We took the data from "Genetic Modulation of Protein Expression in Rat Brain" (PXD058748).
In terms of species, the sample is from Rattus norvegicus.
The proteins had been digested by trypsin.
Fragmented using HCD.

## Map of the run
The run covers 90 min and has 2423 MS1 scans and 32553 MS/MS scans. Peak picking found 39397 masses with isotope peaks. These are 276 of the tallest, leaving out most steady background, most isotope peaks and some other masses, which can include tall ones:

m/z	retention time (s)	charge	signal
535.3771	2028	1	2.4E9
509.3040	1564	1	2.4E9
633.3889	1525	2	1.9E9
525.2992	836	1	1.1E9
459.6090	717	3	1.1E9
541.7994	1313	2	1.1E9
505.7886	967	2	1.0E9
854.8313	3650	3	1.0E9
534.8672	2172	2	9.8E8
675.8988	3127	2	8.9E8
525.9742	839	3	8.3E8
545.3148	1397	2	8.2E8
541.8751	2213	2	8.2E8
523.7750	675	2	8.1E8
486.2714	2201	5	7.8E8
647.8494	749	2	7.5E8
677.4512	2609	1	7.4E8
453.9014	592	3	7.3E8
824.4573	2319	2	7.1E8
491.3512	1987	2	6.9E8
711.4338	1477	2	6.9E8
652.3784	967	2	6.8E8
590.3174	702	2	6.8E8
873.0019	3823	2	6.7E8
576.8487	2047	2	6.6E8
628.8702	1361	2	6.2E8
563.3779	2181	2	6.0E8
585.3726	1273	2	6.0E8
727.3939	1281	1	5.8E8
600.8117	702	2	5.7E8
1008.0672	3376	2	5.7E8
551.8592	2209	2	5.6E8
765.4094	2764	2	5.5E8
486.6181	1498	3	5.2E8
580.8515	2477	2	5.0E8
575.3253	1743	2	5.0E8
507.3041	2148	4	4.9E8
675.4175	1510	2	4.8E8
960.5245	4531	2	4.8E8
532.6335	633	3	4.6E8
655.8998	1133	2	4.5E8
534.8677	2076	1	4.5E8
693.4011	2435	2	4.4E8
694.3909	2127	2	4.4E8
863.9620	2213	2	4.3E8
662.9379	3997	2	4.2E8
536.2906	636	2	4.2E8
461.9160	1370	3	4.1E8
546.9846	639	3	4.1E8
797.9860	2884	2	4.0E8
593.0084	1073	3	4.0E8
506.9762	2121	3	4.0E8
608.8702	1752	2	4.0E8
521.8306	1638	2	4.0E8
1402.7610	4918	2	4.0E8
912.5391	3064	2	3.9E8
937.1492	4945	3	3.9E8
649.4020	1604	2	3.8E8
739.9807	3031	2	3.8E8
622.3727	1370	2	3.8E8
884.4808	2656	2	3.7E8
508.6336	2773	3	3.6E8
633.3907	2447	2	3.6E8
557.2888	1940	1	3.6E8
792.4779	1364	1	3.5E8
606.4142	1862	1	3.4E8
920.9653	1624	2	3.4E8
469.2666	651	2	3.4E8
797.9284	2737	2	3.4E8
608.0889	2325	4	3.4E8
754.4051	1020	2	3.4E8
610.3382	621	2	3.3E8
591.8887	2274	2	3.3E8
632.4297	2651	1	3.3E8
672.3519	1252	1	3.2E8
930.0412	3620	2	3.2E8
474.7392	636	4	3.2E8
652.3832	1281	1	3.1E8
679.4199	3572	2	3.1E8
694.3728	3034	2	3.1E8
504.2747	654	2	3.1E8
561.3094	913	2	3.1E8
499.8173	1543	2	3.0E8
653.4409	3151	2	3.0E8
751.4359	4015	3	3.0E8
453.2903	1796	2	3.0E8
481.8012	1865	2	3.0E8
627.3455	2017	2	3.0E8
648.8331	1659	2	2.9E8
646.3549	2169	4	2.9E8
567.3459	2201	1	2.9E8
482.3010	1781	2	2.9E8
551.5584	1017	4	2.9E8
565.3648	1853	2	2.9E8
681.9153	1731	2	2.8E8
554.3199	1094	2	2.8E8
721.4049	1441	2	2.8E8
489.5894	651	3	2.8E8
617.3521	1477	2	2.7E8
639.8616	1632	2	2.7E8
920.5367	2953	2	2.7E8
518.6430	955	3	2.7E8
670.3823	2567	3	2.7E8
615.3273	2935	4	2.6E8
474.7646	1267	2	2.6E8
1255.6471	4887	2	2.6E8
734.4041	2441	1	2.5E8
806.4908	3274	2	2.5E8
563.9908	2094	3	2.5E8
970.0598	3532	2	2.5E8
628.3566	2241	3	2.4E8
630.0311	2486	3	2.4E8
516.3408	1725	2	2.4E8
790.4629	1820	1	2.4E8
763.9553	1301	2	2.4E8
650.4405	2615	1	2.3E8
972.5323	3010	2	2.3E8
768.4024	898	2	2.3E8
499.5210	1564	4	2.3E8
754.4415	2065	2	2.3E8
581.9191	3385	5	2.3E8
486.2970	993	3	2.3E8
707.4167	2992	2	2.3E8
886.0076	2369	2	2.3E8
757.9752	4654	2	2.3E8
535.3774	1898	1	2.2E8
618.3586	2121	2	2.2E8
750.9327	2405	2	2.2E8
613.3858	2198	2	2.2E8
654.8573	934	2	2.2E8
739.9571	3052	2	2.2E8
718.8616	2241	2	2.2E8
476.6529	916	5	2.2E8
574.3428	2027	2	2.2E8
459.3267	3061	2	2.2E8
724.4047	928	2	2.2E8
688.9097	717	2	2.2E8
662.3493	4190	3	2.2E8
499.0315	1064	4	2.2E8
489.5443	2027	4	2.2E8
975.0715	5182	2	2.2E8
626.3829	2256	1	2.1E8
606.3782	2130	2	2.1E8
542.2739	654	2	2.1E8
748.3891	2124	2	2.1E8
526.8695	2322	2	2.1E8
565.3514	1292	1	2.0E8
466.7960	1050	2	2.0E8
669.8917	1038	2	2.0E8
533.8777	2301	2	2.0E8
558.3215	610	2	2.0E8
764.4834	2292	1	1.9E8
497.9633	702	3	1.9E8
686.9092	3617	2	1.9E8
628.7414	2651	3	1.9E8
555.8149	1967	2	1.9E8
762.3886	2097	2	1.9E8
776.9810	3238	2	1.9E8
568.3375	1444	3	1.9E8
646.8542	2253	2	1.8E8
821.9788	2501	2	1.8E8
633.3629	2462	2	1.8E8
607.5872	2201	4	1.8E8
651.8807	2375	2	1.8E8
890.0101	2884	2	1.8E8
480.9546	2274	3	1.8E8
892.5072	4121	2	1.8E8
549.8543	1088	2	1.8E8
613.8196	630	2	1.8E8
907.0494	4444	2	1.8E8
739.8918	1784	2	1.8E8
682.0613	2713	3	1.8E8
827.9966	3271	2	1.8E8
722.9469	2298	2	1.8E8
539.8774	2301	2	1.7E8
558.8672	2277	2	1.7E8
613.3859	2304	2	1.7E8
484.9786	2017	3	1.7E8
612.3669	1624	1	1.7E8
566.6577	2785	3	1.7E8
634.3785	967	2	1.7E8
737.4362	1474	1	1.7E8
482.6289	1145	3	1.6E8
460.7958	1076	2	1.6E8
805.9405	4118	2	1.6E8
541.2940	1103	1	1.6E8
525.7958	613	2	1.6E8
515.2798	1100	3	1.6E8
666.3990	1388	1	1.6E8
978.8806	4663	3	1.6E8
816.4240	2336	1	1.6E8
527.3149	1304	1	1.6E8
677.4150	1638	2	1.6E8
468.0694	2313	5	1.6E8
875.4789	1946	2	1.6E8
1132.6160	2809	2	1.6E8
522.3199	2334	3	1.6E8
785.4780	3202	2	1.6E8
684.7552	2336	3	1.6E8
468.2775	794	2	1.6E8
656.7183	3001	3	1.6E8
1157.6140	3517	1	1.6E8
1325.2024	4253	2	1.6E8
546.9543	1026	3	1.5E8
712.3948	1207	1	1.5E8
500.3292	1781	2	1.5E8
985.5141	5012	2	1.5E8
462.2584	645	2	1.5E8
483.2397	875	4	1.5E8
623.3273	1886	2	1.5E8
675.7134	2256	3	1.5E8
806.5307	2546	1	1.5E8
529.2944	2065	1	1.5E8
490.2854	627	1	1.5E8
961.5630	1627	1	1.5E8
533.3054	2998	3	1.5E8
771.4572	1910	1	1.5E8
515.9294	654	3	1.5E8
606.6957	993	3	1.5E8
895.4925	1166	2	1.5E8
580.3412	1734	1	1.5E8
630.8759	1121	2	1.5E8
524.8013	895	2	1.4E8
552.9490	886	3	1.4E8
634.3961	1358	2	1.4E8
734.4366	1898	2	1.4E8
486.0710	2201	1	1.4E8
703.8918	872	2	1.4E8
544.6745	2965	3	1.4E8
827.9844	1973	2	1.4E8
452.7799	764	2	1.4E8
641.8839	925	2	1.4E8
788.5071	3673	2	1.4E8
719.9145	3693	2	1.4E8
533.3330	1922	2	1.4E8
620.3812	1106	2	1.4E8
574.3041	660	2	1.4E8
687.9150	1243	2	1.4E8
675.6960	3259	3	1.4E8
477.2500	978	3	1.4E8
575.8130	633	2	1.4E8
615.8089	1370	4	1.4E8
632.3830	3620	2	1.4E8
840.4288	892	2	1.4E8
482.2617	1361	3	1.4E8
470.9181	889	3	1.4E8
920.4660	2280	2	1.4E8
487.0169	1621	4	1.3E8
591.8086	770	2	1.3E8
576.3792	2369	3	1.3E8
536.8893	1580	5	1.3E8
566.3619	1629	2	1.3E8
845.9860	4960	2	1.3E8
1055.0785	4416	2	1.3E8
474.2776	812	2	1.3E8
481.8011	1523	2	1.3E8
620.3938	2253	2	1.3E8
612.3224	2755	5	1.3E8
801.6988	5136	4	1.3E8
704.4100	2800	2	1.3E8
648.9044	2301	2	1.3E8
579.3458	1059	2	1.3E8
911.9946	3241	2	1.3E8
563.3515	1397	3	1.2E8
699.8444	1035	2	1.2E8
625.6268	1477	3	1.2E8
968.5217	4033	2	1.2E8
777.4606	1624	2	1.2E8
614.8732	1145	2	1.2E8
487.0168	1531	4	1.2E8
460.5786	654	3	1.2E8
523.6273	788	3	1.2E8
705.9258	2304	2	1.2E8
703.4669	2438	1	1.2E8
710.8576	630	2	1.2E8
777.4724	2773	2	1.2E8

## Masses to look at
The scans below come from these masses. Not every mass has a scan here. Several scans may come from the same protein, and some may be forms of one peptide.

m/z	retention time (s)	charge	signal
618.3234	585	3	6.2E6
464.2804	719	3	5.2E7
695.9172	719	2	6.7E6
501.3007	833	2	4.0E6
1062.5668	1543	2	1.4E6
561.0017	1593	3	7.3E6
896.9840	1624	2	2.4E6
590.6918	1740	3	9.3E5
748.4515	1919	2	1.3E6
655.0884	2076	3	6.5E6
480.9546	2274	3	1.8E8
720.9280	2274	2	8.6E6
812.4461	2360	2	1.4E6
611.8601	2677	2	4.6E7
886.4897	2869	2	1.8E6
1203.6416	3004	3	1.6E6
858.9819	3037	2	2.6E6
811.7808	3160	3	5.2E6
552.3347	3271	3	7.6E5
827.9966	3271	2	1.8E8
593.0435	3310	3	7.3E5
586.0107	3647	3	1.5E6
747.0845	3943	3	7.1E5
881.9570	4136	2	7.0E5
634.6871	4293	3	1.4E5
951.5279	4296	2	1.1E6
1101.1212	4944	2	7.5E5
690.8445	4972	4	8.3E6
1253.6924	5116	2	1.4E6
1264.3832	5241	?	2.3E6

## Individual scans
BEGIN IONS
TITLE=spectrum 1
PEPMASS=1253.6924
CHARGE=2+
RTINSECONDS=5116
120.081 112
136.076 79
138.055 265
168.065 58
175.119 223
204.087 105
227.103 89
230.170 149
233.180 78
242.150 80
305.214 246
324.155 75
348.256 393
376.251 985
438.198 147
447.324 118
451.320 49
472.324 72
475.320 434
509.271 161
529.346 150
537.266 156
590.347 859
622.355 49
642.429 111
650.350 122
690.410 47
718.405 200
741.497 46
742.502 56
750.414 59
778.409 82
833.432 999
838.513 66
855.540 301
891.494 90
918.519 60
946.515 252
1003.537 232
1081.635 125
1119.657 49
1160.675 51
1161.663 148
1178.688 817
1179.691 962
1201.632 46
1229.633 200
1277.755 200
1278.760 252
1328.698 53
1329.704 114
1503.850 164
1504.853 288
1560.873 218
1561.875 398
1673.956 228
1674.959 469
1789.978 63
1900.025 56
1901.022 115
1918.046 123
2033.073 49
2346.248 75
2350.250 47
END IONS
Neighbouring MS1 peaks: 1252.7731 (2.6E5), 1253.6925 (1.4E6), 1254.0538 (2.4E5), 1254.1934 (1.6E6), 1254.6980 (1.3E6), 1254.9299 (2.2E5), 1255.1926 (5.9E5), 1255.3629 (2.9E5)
Candidates, best first:
* [+304.2071]-AVDQDLGPEVPPENVLGALLR: 0.99
Peak identities: 175.119: y1; 227.103: internal PE; 242.150: internal LGA; 305.214: tag ion; 324.155: internal PPE; 348.256: a1; 376.251: b1; 438.198: internal PPEN; 447.324: a2; 472.324: y4; 475.320: b2; 529.346: y5; 537.266: internal PPENV; 590.347: b3; 642.429: y6; 650.350: internal PPENVL; 690.410: a4; 718.405: b4; 741.497: y7; 833.432: b5; 838.513: y8-NH3; 855.540: y8; 918.519: a6; 946.515: b6; 1003.537: b7; 1081.635: y10; 1160.675: y11-H2O; 1161.663: y11-NH3; 1178.688: y11; 1179.691: y11+i; 1201.632: a9; 1229.633: b9; 1277.755: y12; 1278.760: y12+i; 1328.698: b10; 1503.850: y14; 1504.853: y14+i; 1560.873: y15; 1561.875: y15+i; 1673.956: y16; 1900.025: y18-NH3; 1901.022: y18-NH3+i

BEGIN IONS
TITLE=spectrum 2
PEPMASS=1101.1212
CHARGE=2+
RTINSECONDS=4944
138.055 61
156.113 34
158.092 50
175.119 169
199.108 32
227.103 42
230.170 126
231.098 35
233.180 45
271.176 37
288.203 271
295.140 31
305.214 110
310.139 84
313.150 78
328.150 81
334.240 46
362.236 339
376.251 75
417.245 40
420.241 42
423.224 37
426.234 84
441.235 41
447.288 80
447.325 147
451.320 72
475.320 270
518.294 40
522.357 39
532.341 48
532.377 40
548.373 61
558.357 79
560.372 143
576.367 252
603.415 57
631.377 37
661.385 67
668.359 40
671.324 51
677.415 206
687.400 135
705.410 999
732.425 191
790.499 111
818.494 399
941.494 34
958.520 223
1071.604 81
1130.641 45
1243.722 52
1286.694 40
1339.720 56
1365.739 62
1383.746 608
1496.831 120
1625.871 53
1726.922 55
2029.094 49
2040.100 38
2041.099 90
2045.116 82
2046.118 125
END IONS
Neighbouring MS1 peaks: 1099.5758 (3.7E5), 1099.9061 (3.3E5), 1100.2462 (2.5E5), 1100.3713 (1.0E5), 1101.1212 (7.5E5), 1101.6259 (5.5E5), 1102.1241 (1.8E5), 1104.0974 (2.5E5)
Candidates, best first:
* [+304.2071]-GLTEIPTNLPETITEIR: 0.99
Peak identities: 158.092: y1-NH3; 175.119: y1; 199.108: internal PT; 227.103: internal PE; 231.098: internal TE; 271.176: y2-NH3; 288.203: y2; 295.140: internal PTN-H2O; 305.214: tag ion; 310.139: internal PET-H2O; 313.150: internal PTN; 328.150: internal PET; 334.240: a1; 362.236: b1; 417.245: y3; 426.234: internal IPTN; 441.235: internal TEIP; 447.325: a2; 475.320: b2; 518.294: y4; 548.373: a3; 558.357: b3-H2O; 576.367: b3; 631.377: y5; 671.324: internal PETITE; 677.415: a4; 687.400: b4-H2O; 705.410: b4; 732.425: y6; 790.499: a5; 818.494: b5; 941.494: y8-NH3; 958.520: y8; 1071.604: y9; 1130.641: b8; 1243.722: b9; 1286.694: y11; 1365.739: y12-H2O; 1383.746: y12; 1496.831: y13; 1625.871: y14; 1726.922: y15

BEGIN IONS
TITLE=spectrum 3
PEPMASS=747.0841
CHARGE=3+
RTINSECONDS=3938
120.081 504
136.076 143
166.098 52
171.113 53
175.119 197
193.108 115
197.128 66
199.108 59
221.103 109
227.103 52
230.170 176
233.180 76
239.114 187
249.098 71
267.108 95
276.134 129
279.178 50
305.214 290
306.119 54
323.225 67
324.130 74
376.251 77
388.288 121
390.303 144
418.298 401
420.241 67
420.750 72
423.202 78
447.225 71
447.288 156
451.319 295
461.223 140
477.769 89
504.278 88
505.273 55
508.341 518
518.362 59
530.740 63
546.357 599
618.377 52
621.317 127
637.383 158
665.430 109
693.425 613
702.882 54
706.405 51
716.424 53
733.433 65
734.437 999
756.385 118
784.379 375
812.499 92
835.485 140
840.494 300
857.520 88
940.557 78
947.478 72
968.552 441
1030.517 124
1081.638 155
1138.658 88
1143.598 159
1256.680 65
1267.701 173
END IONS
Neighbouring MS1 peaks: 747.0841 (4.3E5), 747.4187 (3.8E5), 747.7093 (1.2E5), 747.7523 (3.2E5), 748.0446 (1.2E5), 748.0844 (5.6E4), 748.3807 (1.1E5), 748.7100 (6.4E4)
Candidates, best first:
* [+304.2071]-LQFFQIGEHTPEGK[+304.2071]: 0.99
Peak identities: 120.081: F immonium; 171.113: internal IG; 199.108: internal TP; 221.103: internal HT-H2O; 227.103: internal PE; 239.114: internal HT; 249.098: internal EH-H2O; 267.108: internal EH; 276.134: internal QF; 305.214: tag ion; 306.119: internal GEH-H2O; 324.130: internal GEH; 390.303: a1; 418.298: b1; 423.202: internal QFF; 451.319: y1; 477.769: y6-H2O²⁺; 508.341: y2; 518.362: a2; 546.357: b2; 637.383: y3; 665.430: a3; 693.425: b3; 702.882: b9²⁺; 716.424: y4-H2O; 734.437: y4; 812.499: a4; 835.485: y5; 840.494: b4; 940.557: a5; 968.552: b5; 1081.638: b6; 1138.658: b7; 1267.701: b8

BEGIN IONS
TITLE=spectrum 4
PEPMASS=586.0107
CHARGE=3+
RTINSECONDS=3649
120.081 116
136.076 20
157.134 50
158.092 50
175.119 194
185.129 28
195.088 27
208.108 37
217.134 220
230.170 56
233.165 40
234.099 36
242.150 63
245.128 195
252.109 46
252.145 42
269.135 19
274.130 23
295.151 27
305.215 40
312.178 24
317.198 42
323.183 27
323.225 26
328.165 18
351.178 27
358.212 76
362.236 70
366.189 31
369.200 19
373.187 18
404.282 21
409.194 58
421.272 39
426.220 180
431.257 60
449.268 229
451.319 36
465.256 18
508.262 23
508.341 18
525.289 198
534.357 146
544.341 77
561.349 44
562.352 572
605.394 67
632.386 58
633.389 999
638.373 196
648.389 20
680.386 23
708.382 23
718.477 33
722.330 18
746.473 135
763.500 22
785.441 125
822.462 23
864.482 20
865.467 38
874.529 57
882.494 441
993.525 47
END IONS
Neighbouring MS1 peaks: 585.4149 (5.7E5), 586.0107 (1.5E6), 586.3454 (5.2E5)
Candidates, best first:
* [+304.2071]-GSLALQPFLVGGHR: 0.99
Peak identities: 120.081: F immonium; 157.134: internal LA-CO; 158.092: y1-NH3; 175.119: y1; 185.129: internal LA; 195.088: internal GH; 217.134: internal PF-CO; 242.150: internal LQ; 245.128: internal PF; 252.109: internal GGH; 295.151: y2-NH3; 305.215: tag ion; 312.178: y2; 351.178: internal VGGH; 358.212: internal PFL; 362.236: b1; 369.200: y3; 373.187: internal QPF; 409.194: y4-NH3; 421.272: a2; 426.220: y4; 431.257: b2-H2O; 449.268: b2; 508.262: y5-NH3; 525.289: y5; 534.357: a3; 544.341: b3-H2O; 562.352: b3; 605.394: a4; 633.389: b4; 638.373: y6; 718.477: a5; 746.473: b5; 785.441: y7; 865.467: y8-NH3; 874.529: b6; 882.494: y8; 993.525: y9-NH3

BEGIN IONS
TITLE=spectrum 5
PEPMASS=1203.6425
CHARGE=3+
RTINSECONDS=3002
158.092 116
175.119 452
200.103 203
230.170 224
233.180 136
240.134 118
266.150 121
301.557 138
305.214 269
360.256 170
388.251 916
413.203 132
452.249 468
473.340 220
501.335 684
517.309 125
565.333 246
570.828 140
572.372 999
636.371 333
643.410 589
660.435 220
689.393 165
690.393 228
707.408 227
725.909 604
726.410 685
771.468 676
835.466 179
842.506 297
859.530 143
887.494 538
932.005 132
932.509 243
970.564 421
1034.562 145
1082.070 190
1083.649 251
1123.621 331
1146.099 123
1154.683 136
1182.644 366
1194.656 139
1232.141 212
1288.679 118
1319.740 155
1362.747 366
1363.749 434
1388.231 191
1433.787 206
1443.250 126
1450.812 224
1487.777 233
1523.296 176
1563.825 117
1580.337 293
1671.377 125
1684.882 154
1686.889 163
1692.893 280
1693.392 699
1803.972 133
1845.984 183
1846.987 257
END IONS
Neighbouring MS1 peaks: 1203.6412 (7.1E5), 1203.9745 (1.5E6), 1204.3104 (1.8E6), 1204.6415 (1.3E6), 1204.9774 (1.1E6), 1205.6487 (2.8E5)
Candidates, best first:
* [+304.2071]-M[+15.9949]LAAQAQLATQGGGQPSVEAPAAPRPTATQLTR: 0.90
Peak identities: 158.092: y1-NH3; 175.119: y1; 240.134: internal APA; 305.214: tag ion; 413.203: internal PSVE; 452.249: b1; 501.335: b2-CH4SO; 517.309: y4; 565.333: b2; 570.828: y10²⁺; 572.372: b3-CH4SO; 636.371: b3; 643.410: b4-CH4SO; 689.393: y6; 690.393: y13²⁺; 707.408: b4; 725.909: y14²⁺; 726.410: y14²⁺+i; 771.468: b5-CH4SO; 835.466: b5; 842.506: b6-CH4SO; 887.494: y8; 932.005: y18²⁺; 932.509: y18²⁺+i; 970.564: b7-CH4SO; 1034.562: b7; 1083.649: b8-CH4SO; 1123.621: y10-NH3; 1154.683: b9-CH4SO; 1194.656: y11-NH3; 1319.740: b10; 1362.747: y13-NH3; 1363.749: y13-NH3+i; 1433.787: y14-NH3; 1443.250: y29-NH3²⁺; 1450.812: y14; 1487.777: b12-NH3; 1845.984: y18-NH3; 1846.987: y18-NH3+i

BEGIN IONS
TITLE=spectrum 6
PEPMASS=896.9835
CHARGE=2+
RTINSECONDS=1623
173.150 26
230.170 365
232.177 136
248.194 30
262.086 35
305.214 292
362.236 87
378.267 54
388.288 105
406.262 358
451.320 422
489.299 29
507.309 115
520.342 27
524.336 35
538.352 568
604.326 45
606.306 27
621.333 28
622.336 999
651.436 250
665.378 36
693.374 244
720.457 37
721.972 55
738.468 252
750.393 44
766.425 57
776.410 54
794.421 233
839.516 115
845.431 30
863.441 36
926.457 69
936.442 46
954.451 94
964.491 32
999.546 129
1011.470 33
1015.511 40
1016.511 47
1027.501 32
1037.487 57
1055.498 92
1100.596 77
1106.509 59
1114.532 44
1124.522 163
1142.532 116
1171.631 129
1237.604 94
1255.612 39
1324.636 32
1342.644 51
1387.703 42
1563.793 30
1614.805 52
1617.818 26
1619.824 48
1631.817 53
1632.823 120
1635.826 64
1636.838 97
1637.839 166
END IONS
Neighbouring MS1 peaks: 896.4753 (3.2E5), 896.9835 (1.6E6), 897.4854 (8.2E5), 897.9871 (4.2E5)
Candidates, best first:
* [+304.2071]-TTDATC[+57.0215]TSLSK[+304.2071]: 0.99
Peak identities: 262.086: internal TC[+57.0215]; 305.214: tag ion; 378.267: a1; 406.262: b1; 451.320: y1; 489.299: b2-H2O; 507.309: b2; 520.342: y2-H2O; 538.352: y2; 604.326: b3-H2O; 622.336: b3; 651.436: y3; 665.378: a4; 693.374: b4; 720.457: y4-H2O; 738.468: y4; 766.425: a5; 776.410: b5-H2O; 794.421: b5; 839.516: y5; 926.457: a6; 936.442: b6-H2O; 954.451: b6; 999.546: y6; 1027.501: a7; 1037.487: b7-H2O; 1055.498: b7; 1100.596: y7; 1114.532: a8; 1124.522: b8-H2O; 1142.532: b8; 1171.631: y8; 1237.604: b9-H2O; 1255.612: b9; 1324.636: b10-H2O; 1342.644: b10; 1387.703: y10

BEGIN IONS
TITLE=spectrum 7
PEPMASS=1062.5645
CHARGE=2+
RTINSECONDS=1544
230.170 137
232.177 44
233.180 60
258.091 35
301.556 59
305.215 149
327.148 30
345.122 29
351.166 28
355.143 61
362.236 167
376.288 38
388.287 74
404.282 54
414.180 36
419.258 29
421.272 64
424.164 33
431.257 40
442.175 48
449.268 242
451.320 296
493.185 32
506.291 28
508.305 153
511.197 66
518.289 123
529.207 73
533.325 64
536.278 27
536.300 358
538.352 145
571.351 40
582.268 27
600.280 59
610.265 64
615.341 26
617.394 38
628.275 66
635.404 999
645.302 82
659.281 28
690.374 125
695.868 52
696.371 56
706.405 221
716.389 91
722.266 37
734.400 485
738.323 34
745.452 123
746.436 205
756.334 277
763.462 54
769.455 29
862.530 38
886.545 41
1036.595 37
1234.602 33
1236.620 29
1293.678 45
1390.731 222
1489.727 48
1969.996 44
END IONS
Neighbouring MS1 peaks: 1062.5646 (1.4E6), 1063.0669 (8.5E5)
Candidates, best first:
* [+304.2071]-GSSPTPPC[+57.0215]SSVQPSK[+304.2071]: 0.99
Peak identities: 258.091: internal PC[+57.0215]; 305.215: tag ion; 345.122: internal PC[+57.0215]S; 355.143: internal PPC[+57.0215]; 362.236: b1; 421.272: a2; 431.257: b2-H2O; 442.175: internal PPC[+57.0215]S; 449.268: b2; 451.320: y1; 508.305: a3; 518.289: b3-H2O; 529.207: internal PPC[+57.0215]SS; 536.300: b3; 538.352: y2; 615.341: b4-H2O; 617.394: y3-H2O; 628.275: internal PPC[+57.0215]SSV; 635.404: y3; 659.281: internal PC[+57.0215]SSVQ; 695.868: y10²⁺; 696.371: y10²⁺+i; 706.405: a5; 716.389: b5-H2O; 734.400: b5; 745.452: y4-H2O; 746.436: y4-NH3; 763.462: y4; 862.530: y5; 1036.595: y7; 1293.678: y9; 1390.731: y10; 1489.727: b12

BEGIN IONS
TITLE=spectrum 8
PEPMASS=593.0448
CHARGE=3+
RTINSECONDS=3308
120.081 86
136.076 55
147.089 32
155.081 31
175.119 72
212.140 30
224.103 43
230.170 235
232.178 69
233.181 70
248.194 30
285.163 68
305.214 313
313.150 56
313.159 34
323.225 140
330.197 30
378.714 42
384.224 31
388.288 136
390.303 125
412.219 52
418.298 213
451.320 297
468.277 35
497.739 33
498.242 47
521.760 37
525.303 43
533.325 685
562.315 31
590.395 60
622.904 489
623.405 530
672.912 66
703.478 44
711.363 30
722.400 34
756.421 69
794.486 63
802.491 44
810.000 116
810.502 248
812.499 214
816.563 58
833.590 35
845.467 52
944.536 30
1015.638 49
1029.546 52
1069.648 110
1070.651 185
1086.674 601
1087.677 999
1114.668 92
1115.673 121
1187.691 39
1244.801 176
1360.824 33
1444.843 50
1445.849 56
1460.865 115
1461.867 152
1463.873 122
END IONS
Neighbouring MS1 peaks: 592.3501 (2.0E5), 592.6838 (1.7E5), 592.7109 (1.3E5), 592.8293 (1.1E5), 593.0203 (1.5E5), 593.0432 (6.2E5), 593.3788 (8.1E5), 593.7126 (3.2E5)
Candidates, best first:
* [+304.2071]-LDPGSAVLLRK[+304.2071]: 0.99
Peak identities: 305.214: tag ion; 313.150: internal PGSA; 390.303: a1; 412.219: internal PGSAV; 418.298: b1; 451.320: y1; 525.303: internal PGSAVL; 533.325: b2; 590.395: y2-NH3; 622.904: y9²⁺; 623.405: y9²⁺+i; 703.478: y3-NH3; 756.421: b5-H2O; 816.563: y4-NH3; 833.590: y4; 845.467: b6; 944.536: b7; 1244.801: y9

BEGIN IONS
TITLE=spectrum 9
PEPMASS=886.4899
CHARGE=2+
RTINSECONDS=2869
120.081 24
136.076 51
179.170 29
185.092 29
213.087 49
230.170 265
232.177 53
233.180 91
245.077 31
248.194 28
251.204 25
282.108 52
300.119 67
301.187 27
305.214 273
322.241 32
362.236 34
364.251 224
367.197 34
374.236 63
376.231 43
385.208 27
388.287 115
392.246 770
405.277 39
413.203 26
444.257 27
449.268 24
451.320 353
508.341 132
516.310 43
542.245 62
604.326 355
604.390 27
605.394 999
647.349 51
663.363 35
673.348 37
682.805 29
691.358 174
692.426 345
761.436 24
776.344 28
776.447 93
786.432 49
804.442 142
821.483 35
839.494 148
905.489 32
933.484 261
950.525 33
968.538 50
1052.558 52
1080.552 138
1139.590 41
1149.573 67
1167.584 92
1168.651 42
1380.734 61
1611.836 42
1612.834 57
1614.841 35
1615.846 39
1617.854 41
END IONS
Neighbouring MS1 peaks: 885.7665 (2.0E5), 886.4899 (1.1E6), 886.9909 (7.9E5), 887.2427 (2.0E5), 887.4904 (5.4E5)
Candidates, best first:
* [+304.2071]-SPDSLEFSPGK[+304.2071]: 0.99
Peak identities: 120.081: F immonium; 185.092: internal SP; 213.087: internal PD; 282.108: internal PDS-H2O; 300.119: internal PDS; 305.214: tag ion; 364.251: a1; 392.246: b1; 413.203: internal PDSL; 451.320: y1; 508.341: y2; 542.245: internal PDSLE; 604.326: b3; 605.394: y3; 663.363: a4; 673.348: b4-H2O; 691.358: b4; 692.426: y4; 776.447: a5; 786.432: b5-H2O; 804.442: b5; 821.483: y5-H2O; 839.494: y5; 905.489: a6; 933.484: b6; 950.525: y6-H2O; 968.538: y6; 1052.558: a7; 1080.552: b7; 1139.590: a8; 1149.573: b8-H2O; 1167.584: b8; 1168.651: y8; 1380.734: y10

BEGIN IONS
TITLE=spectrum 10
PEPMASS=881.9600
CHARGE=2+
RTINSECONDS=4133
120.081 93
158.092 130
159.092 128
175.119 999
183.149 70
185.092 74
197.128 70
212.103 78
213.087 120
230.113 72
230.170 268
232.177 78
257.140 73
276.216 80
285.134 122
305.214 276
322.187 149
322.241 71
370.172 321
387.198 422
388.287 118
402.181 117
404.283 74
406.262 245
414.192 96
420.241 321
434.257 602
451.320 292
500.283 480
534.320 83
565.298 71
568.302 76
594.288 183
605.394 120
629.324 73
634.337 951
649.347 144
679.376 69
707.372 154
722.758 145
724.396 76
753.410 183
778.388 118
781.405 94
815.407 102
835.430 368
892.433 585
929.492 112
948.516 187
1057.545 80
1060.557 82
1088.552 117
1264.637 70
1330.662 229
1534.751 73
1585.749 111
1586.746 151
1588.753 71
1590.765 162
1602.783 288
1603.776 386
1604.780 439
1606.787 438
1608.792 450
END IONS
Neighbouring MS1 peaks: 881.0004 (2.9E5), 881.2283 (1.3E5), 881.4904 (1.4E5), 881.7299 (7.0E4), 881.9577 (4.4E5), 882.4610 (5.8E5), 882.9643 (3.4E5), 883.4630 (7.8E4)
Candidates, best first:
* [+304.2071]-EC[+57.0215]LQLWEIPDR: 0.99
Peak identities: 158.092: y1-NH3; 159.092: W immonium; 175.119: y1; 305.214: tag ion; 370.172: y3-NH3; 387.198: y3; 402.181: internal C[+57.0215]LQ; 406.262: a1; 434.257: b1; 500.283: y4; 594.288: b2; 629.324: y5; 679.376: a3; 707.372: b3; 815.407: y6; 835.430: b4; 948.516: b5

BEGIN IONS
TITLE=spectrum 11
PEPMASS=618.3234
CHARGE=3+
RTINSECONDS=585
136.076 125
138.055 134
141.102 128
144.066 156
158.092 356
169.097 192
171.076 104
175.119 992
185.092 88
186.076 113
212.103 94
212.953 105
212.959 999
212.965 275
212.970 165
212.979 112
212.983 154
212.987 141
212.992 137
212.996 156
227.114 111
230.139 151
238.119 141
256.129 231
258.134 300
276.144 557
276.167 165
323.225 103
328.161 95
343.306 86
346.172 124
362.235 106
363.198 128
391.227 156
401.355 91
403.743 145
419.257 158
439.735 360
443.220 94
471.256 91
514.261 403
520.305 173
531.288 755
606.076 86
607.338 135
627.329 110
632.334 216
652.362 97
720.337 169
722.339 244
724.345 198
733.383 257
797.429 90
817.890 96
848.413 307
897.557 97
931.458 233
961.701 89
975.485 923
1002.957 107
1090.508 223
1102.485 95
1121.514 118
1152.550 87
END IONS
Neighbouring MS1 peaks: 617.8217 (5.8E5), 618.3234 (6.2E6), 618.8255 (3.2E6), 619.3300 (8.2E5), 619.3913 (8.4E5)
Candidates, best first:
* [+304.2071]-GGTSRDGGQTTPASTR: 0.90
Peak identities: 141.102: internal PA-CO; 158.092: y1-NH3; 169.097: internal PA; 175.119: y1; 238.119: internal PAS-H2O; 256.129: internal PAS; 276.167: y2; 346.172: y3-NH3; 362.235: b1; 363.198: y3; 419.257: b2; 439.735: b6²⁺; 514.261: y5-NH3; 520.305: b3; 531.288: y5; 607.338: b4; 632.334: y6; 733.383: y7; 975.485: y10; 1090.508: y11

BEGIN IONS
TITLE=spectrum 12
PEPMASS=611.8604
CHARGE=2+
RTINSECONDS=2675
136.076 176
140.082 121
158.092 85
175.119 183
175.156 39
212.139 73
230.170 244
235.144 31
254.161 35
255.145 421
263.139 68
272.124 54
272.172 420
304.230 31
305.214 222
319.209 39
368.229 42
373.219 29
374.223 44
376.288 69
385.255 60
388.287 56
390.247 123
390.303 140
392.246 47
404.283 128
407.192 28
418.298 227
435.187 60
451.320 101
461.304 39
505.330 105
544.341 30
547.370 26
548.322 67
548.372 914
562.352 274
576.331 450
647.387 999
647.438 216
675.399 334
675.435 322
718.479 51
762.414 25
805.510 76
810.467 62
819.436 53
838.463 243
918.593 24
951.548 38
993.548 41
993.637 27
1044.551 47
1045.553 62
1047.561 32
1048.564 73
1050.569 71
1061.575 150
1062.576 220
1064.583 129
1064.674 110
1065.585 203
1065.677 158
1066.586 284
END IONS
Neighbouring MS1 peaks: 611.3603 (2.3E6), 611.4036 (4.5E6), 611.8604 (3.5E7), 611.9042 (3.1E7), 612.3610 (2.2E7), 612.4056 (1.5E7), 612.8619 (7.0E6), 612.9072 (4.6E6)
Candidates, best first:
* [+304.2071]-VGDVYIPR: 0.99
Peak identities: 136.076: Y immonium; 158.092: y1-NH3; 175.119: y1; 235.144: internal VY-CO; 254.161: y2-H2O; 255.145: y2-NH3; 263.139: internal VY; 272.124: internal GDV; 272.172: y2; 305.214: tag ion; 368.229: y3-NH3; 376.288: a1; 385.255: y3; 404.283: b1; 435.187: internal GDVY; 461.304: b2; 548.322: y4; 576.331: b3; 647.387: y5; 675.399: b4; 762.414: y6; 810.467: a5; 819.436: y7; 838.463: b5; 951.548: b6

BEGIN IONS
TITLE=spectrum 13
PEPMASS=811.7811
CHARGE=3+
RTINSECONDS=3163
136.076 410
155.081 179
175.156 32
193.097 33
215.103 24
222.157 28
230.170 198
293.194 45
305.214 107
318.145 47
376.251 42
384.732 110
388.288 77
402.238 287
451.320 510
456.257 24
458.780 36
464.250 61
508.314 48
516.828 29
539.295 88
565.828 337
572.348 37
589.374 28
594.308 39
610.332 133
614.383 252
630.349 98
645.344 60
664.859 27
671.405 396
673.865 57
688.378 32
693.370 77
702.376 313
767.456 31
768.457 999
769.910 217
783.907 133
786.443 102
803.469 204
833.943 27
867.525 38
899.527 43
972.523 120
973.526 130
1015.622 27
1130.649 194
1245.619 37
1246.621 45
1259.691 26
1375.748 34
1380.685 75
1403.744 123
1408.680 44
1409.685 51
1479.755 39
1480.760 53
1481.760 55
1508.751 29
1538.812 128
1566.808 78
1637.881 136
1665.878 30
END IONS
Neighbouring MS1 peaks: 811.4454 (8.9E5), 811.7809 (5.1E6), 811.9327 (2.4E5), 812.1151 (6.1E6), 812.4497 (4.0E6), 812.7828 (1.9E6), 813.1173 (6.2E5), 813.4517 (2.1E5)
Candidates, best first:
* [+304.2071]-AGRVDLVDESGYVPGYK[+304.2071]: 0.99
Peak identities: 136.076: Y immonium; 155.081: internal PG; 215.103: internal VD; 305.214: tag ion; 318.145: internal PGY; 376.251: b1; 384.732: y4²⁺; 402.238: b5²⁺; 451.320: y1; 458.780: b6²⁺; 508.314: b7²⁺; 565.828: b8²⁺; 572.348: b3-NH3; 589.374: b3; 614.383: y2; 630.349: b9²⁺; 664.859: b10-H2O²⁺; 671.405: y3; 673.865: b10²⁺; 693.370: b11-H2O²⁺; 702.376: b11²⁺; 768.457: y4; 783.907: b12²⁺; 786.443: b5-NH3; 803.469: b5; 867.525: y5; 899.527: b6-NH3; 1015.622: b7; 1130.649: b8; 1259.691: b9; 1375.748: a11; 1403.744: b11; 1538.812: a12; 1566.808: b12; 1637.881: a13; 1665.878: b13

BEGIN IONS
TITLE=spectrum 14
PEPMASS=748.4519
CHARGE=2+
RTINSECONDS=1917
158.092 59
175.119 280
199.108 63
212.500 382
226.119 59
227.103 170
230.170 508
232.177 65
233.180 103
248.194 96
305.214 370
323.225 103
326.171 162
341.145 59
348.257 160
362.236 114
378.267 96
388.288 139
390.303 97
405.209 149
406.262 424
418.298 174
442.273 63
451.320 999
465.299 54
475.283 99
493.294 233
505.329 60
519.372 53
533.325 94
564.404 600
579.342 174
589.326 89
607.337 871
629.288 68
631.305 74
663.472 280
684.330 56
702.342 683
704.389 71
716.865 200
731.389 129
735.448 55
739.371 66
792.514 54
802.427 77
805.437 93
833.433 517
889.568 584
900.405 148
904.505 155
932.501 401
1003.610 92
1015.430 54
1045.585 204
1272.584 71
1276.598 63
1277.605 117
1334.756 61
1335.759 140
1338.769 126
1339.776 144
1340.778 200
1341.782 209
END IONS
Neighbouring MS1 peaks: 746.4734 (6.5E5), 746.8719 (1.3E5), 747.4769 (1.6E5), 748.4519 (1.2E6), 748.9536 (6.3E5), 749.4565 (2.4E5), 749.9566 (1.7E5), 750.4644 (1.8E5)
Candidates, best first:
* [+304.2071]-TSNPEVLK[+304.2071]: 0.99
Peak identities: 199.108: internal PE-CO; 227.103: internal PE; 305.214: tag ion; 326.171: internal PEV; 341.145: internal NPE; 378.267: a1; 406.262: b1; 451.320: y1; 465.299: a2; 475.283: b2-H2O; 493.294: b2; 564.404: y2; 579.342: a3; 589.326: b3-H2O; 607.337: b3; 663.472: y3; 704.389: b4; 792.514: y4; 805.437: a5; 833.433: b5; 889.568: y5; 904.505: a6; 932.501: b6; 1003.610: y6; 1045.585: b7

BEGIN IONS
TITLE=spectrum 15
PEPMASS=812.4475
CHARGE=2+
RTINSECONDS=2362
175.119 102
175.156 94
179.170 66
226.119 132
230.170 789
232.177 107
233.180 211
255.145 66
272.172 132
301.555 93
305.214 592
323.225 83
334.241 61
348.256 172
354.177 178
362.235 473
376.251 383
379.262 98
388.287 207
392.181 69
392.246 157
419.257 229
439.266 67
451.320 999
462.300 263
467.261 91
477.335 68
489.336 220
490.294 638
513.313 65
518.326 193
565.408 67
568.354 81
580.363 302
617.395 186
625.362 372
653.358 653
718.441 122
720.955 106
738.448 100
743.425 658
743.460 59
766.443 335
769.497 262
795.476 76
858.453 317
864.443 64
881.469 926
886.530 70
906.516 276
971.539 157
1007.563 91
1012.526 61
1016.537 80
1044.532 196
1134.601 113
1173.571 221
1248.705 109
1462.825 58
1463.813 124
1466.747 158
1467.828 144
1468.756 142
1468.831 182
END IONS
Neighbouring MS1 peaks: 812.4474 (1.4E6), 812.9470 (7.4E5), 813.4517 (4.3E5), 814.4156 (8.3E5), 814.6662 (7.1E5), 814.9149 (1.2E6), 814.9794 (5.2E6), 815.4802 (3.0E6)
Candidates, best first:
* [+304.2071]-GQYLDYEK[+304.2071]: 0.99
Peak identities: 305.214: tag ion; 334.241: a1; 362.235: b1; 392.181: internal YLD; 451.320: y1; 462.300: a2; 490.294: b2; 580.363: y2; 625.362: a3; 653.358: b3; 738.448: a4; 743.425: y3; 766.443: b4; 858.453: y4; 864.443: b5-NH3; 881.469: b5; 971.539: y5; 1016.537: a6; 1044.532: b6; 1134.601: y6; 1173.571: b7

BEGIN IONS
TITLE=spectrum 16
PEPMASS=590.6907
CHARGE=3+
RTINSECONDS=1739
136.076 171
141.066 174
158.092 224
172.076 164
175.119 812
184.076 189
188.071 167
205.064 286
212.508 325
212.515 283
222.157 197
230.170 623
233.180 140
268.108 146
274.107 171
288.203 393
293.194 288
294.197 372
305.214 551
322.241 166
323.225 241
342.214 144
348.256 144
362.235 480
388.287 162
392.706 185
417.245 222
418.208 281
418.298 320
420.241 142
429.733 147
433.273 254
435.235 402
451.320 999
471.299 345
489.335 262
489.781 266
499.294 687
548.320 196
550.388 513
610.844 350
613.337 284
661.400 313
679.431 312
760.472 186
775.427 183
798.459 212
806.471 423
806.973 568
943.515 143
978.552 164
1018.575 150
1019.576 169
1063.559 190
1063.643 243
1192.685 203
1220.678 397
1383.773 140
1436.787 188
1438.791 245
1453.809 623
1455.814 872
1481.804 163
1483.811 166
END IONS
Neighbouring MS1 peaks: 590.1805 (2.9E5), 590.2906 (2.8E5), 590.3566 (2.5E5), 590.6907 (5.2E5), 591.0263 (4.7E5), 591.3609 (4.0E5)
Candidates, best first:
* [+304.2071]-TRETVSIEVK[+304.2071]: 0.90
Peak identities: 305.214: tag ion; 451.320: y1; 489.781: b6²⁺; 550.388: y2; 610.844: b8²⁺; 679.431: y3; 775.427: b4-NH3; 978.552: b6; 1192.685: a8; 1220.678: b8

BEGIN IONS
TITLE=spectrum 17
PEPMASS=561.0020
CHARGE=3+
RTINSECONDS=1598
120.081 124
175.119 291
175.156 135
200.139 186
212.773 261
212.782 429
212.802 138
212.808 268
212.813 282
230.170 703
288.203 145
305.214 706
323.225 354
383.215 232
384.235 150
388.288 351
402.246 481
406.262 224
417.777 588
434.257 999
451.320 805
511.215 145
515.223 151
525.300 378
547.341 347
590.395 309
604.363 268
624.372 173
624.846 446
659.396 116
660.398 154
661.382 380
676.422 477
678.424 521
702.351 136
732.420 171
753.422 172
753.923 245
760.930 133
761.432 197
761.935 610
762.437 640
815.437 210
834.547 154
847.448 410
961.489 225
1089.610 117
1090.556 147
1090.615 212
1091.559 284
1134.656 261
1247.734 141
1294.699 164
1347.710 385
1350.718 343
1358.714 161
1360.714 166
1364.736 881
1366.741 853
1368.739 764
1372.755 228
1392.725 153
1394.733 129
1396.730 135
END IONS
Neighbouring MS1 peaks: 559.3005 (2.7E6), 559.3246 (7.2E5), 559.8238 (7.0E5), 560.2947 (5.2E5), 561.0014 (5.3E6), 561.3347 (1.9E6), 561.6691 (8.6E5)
Candidates, best first:
* [+304.2071]-ELGGADNIRK[+304.2071]: 0.99
Peak identities: 305.214: tag ion; 384.235: internal NIR; 406.262: a1; 417.777: y4²⁺; 434.257: b1; 451.320: y1; 547.341: b2; 590.395: y2-NH3; 604.363: b3; 624.372: y9²⁺; 661.382: b4; 732.420: b5; 834.547: y4; 847.448: b6; 961.489: b7; 1134.656: y8; 1247.734: y9

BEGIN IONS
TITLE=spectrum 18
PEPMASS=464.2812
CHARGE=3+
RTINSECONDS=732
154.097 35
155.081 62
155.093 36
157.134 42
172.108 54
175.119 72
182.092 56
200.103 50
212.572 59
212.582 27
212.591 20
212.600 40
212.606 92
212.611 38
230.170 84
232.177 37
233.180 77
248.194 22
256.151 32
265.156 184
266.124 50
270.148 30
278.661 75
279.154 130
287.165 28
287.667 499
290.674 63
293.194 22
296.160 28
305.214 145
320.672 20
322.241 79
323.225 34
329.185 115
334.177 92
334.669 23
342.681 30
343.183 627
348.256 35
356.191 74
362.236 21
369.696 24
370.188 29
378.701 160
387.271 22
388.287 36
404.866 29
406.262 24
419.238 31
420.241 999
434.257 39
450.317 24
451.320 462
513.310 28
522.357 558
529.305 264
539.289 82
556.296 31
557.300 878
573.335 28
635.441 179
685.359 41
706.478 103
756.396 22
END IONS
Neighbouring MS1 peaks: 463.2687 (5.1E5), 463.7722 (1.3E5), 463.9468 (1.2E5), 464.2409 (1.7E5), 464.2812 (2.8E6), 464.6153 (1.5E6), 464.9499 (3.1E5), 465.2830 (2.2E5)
Candidates, best first:
* [+304.2071]-DHQALAK[+304.2071]: 0.99
Peak identities: 172.108: internal QA-CO; 200.103: internal QA; 266.124: internal HQ; 270.148: b2-H2O²⁺; 279.154: b2²⁺; 305.214: tag ion; 334.177: b3-H2O²⁺; 334.669: b3-NH3²⁺; 343.183: b3²⁺; 369.696: b4-H2O²⁺; 370.188: b4-NH3²⁺; 378.701: b4²⁺; 420.241: b1; 451.320: y1; 522.357: y2; 529.305: a2; 539.289: b2-H2O; 557.300: b2; 635.441: y3; 685.359: b3; 706.478: y4; 756.396: b4

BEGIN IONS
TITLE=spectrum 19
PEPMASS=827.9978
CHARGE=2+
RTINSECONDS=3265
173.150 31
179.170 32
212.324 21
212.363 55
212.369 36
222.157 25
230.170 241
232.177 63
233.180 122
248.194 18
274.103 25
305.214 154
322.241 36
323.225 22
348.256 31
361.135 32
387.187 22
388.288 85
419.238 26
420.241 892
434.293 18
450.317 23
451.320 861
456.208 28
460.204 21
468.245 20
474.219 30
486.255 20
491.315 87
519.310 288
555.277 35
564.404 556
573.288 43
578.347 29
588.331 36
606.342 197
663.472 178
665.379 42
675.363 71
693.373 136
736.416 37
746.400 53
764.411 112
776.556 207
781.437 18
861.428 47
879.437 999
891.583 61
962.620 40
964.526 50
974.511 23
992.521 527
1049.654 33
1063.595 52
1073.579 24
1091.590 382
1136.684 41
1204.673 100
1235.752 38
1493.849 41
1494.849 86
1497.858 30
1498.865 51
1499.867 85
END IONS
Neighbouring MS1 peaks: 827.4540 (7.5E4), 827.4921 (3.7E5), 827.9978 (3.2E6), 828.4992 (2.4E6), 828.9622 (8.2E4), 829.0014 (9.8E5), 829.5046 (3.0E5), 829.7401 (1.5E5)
Candidates, best first:
* [+304.2071]-DVSSADLVIK[+304.2071]: 0.99
Peak identities: 274.103: internal SAD; 305.214: tag ion; 361.135: internal SSAD; 387.187: internal SADL; 420.241: b1; 434.293: y1-NH3; 451.320: y1; 491.315: a2; 519.310: b2; 564.404: y2; 578.347: a3; 588.331: b3-H2O; 606.342: b3; 663.472: y3; 665.379: a4; 675.363: b4-H2O; 693.373: b4; 736.416: a5; 746.400: b5-H2O; 764.411: b5; 776.556: y4; 861.428: b6-H2O; 879.437: b6; 891.583: y5; 962.620: y6; 964.526: a7; 974.511: b7-H2O; 992.521: b7; 1049.654: y7; 1063.595: a8; 1073.579: b8-H2O; 1091.590: b8; 1136.684: y8; 1204.673: b9; 1235.752: y9

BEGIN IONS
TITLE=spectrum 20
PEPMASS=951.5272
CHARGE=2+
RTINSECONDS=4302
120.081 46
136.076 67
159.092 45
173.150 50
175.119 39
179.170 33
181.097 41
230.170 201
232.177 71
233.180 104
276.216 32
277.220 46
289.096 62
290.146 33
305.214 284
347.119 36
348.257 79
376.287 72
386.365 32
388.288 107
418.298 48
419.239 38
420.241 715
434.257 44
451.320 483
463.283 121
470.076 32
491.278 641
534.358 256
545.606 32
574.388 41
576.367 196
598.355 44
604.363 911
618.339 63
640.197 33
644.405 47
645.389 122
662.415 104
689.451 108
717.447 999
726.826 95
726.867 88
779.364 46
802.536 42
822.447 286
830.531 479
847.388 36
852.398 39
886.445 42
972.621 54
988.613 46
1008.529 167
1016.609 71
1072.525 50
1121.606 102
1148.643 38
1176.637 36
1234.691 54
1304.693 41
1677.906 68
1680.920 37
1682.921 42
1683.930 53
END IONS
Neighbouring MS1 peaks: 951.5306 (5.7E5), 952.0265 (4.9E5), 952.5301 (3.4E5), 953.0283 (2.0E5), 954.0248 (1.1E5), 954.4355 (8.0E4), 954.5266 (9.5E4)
Candidates, best first:
* [+304.2071]-DALLLWC[+57.0215]QM[+15.9949]K[+304.2071]: 0.99
Peak identities: 159.092: W immonium; 289.096: internal C[+57.0215]Q; 305.214: tag ion; 347.119: internal WC[+57.0215]; 420.241: b1; 451.320: y1; 463.283: a2; 491.278: b2; 534.358: y2-CH4SO; 576.367: a3; 598.355: y2; 604.363: b3; 662.415: y3-CH4SO; 689.451: a4; 717.447: b4; 802.536: a5; 822.447: y4-CH4SO; 830.531: b5; 886.445: y4; 988.613: a6; 1008.529: y5-CH4SO; 1016.609: b6; 1072.525: y5; 1121.606: y6-CH4SO; 1148.643: a7; 1176.637: b7; 1234.691: y7-CH4SO; 1304.693: b8

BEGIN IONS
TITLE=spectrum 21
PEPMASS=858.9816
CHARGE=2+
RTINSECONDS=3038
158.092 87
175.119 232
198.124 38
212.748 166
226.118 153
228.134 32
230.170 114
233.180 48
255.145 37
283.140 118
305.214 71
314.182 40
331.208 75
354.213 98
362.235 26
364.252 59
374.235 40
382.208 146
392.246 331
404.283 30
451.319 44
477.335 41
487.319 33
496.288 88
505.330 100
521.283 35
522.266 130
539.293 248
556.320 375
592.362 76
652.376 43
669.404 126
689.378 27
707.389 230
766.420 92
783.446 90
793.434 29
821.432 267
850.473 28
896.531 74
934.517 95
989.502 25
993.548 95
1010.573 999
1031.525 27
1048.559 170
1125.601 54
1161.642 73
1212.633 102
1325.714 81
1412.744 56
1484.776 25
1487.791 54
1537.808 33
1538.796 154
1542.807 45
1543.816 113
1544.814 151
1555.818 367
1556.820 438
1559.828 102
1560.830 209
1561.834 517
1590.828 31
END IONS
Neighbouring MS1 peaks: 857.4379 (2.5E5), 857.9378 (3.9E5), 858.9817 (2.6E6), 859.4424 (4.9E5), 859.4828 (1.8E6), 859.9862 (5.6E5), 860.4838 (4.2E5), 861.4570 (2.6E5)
Candidates, best first:
* [+304.2071]-SLSDNINLPQGVR: 0.99
Peak identities: 158.092: y1-NH3; 175.119: y1; 198.124: internal PQ-CO; 226.118: internal PQ; 228.134: internal NI; 283.140: internal PQG; 305.214: tag ion; 314.182: y3-NH3; 331.208: y3; 364.252: a1; 382.208: internal PQGV; 392.246: b1; 477.335: a2; 487.319: b2-H2O; 505.330: b2; 539.293: y5-NH3; 556.320: y5; 592.362: b3; 652.376: y6-NH3; 669.404: y6; 689.378: b4-H2O; 707.389: b4; 766.420: y7-NH3; 783.446: y7; 793.434: a5; 821.432: b5; 850.473: precursor-NH3²⁺; 896.531: y8; 934.517: b6; 993.548: y9-NH3; 1010.573: y9; 1031.525: b7-NH3; 1048.559: b7; 1125.601: y10; 1161.642: b8; 1212.633: y11; 1325.714: y12

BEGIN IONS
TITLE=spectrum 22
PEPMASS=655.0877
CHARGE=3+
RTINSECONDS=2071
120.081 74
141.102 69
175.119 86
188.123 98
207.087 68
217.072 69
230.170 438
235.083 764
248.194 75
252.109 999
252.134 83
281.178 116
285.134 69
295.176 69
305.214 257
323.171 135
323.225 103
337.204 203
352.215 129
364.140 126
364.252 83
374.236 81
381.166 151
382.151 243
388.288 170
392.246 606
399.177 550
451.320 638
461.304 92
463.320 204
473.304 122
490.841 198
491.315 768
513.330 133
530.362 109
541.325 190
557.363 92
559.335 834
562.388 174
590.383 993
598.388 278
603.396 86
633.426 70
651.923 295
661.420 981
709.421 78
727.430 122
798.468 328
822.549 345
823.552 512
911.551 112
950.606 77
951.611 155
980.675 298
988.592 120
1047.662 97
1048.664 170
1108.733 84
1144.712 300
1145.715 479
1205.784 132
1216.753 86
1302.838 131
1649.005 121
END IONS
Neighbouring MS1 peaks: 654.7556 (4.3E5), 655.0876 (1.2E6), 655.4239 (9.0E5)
Candidates, best first:
* [+304.2071]-SVVAPPGAPK[+304.2071]K[+304.2071]: 0.99
Peak identities: 252.134: internal PPG; 305.214: tag ion; 323.171: internal APPG; 364.252: a1; 392.246: b1; 451.320: y1; 463.320: a2; 473.304: b2-H2O; 490.841: y3²⁺; 491.315: b2; 562.388: a3; 590.383: b3; 603.396: y6²⁺; 633.426: a4; 651.923: y7²⁺; 661.420: b4; 980.675: y3; 1108.733: y5; 1205.784: y6; 1302.838: y7

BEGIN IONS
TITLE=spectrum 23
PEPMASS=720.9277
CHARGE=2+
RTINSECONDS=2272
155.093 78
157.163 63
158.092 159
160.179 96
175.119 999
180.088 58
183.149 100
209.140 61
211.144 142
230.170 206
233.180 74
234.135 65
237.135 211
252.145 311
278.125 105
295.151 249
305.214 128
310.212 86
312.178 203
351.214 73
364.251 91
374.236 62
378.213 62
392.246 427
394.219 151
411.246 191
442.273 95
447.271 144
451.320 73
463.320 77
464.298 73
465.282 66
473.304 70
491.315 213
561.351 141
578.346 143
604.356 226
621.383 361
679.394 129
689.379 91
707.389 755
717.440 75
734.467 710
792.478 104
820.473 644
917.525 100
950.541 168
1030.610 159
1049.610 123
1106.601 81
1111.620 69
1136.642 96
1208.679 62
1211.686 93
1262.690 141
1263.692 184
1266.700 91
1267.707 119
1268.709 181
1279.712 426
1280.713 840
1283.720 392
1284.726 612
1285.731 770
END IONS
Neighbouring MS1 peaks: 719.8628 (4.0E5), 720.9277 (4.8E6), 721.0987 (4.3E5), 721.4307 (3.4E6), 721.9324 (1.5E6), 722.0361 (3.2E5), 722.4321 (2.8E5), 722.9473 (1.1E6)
Candidates, best first:
* [+304.2071]-SVSELPIVHR: 0.99
Peak identities: 158.092: y1-NH3; 175.119: y1; 183.149: internal LP-CO; 209.140: internal VH-CO; 211.144: internal LP; 237.135: internal VH; 295.151: y2-NH3; 305.214: tag ion; 310.212: internal PIV; 312.178: y2; 364.251: a1; 392.246: b1; 394.219: y3-NH3; 411.246: y3; 447.271: internal PIVH; 463.320: a2; 473.304: b2-H2O; 491.315: b2; 578.346: b3; 604.356: y5-NH3; 621.383: y5; 679.394: a4; 689.379: b4-H2O; 707.389: b4; 717.440: y6-NH3; 734.467: y6; 792.478: a5; 820.473: b5; 917.525: b6; 950.541: y8; 1030.610: b7; 1049.610: y9

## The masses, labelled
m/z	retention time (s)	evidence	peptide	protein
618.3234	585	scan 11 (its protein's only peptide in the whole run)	[+304.2071]-GGTSRDGGQTTPASTR	Gsn (rests on one peptide)
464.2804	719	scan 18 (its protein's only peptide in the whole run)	[+304.2071]-DHQALAK[+304.2071]	Ago2 (rests on one peptide)
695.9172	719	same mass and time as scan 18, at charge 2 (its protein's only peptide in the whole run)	[+304.2071]-DHQALAK[+304.2071]	Ago2 (rests on one peptide)
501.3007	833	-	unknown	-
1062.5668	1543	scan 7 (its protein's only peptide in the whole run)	[+304.2071]-GSSPTPPC[+57.0215]SSVQPSK[+304.2071]	Stau2 (rests on one peptide)
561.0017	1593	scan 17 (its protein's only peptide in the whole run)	[+304.2071]-ELGGADNIRK[+304.2071]	Arl15 (rests on one peptide)
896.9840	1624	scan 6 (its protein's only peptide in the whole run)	[+304.2071]-TTDATC[+57.0215]TSLSK[+304.2071]	Fbxl20 (rests on one peptide)
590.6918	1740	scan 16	[+304.2071]-TRETVSIEVK[+304.2071]	Mecp2
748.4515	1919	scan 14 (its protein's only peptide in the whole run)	[+304.2071]-TSNPEVLK[+304.2071]	Fam13c (rests on one peptide)
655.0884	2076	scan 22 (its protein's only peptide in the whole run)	[+304.2071]-SVVAPPGAPK[+304.2071]K[+304.2071]	Gspt1 (rests on one peptide)
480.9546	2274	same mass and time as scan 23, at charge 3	[+304.2071]-SVSELPIVHR	Igg-2a
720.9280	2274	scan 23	[+304.2071]-SVSELPIVHR	Igg-2a
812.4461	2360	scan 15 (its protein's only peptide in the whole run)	[+304.2071]-GQYLDYEK[+304.2071]	Cacna1b (rests on one peptide)
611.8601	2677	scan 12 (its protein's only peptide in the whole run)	[+304.2071]-VGDVYIPR	Srsf2 (rests on one peptide)
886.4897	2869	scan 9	[+304.2071]-SPDSLEFSPGK[+304.2071]	Ank3
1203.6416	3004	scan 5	[+304.2071]-M[+15.9949]LAAQAQLATQGGGQPSVEAPAAPRPTATQLTR	Slc25a22
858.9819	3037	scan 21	[+304.2071]-SLSDNINLPQGVR	Dcx
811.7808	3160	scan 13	[+304.2071]-AGRVDLVDESGYVPGYK[+304.2071]	Tppp
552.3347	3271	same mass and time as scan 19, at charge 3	[+304.2071]-DVSSADLVIK[+304.2071]	Sptbn2
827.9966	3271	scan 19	[+304.2071]-DVSSADLVIK[+304.2071]	Sptbn2
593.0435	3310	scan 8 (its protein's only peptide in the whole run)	[+304.2071]-LDPGSAVLLRK[+304.2071]	Rims1 (rests on one peptide)
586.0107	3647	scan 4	[+304.2071]-GSLALQPFLVGGHR	Lgi3
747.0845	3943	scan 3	[+304.2071]-LQFFQIGEHTPEGK[+304.2071]	Ank3
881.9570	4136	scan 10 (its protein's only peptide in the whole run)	[+304.2071]-EC[+57.0215]LQLWEIPDR	Cmtr1 (rests on one peptide)
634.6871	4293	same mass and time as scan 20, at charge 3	[+304.2071]-DALLLWC[+57.0215]QM[+15.9949]K[+304.2071]	Sptbn2
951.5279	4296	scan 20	[+304.2071]-DALLLWC[+57.0215]QM[+15.9949]K[+304.2071]	Sptbn2
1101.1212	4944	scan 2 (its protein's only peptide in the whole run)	[+304.2071]-GLTEIPTNLPETITEIR	Slit2 (rests on one peptide)
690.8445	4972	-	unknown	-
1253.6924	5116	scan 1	[+304.2071]-AVDQDLGPEVPPENVLGALLR	Pcsk1n
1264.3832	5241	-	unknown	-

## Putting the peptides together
- Scans 3 and 9: 2 peptides of Ankyrin 3 (Ank3, A0ABK0M8U1). These scans cover residues 2999-3009 and 3567-3580 of its 4292 residues.
- Scans 19 and 20: 2 peptides of Spectrin beta chain, non-erythrocytic 2 (Sptbn2, Q9QWN8). These scans cover residues 180-189 and 1938-1947 of its 2388 residues.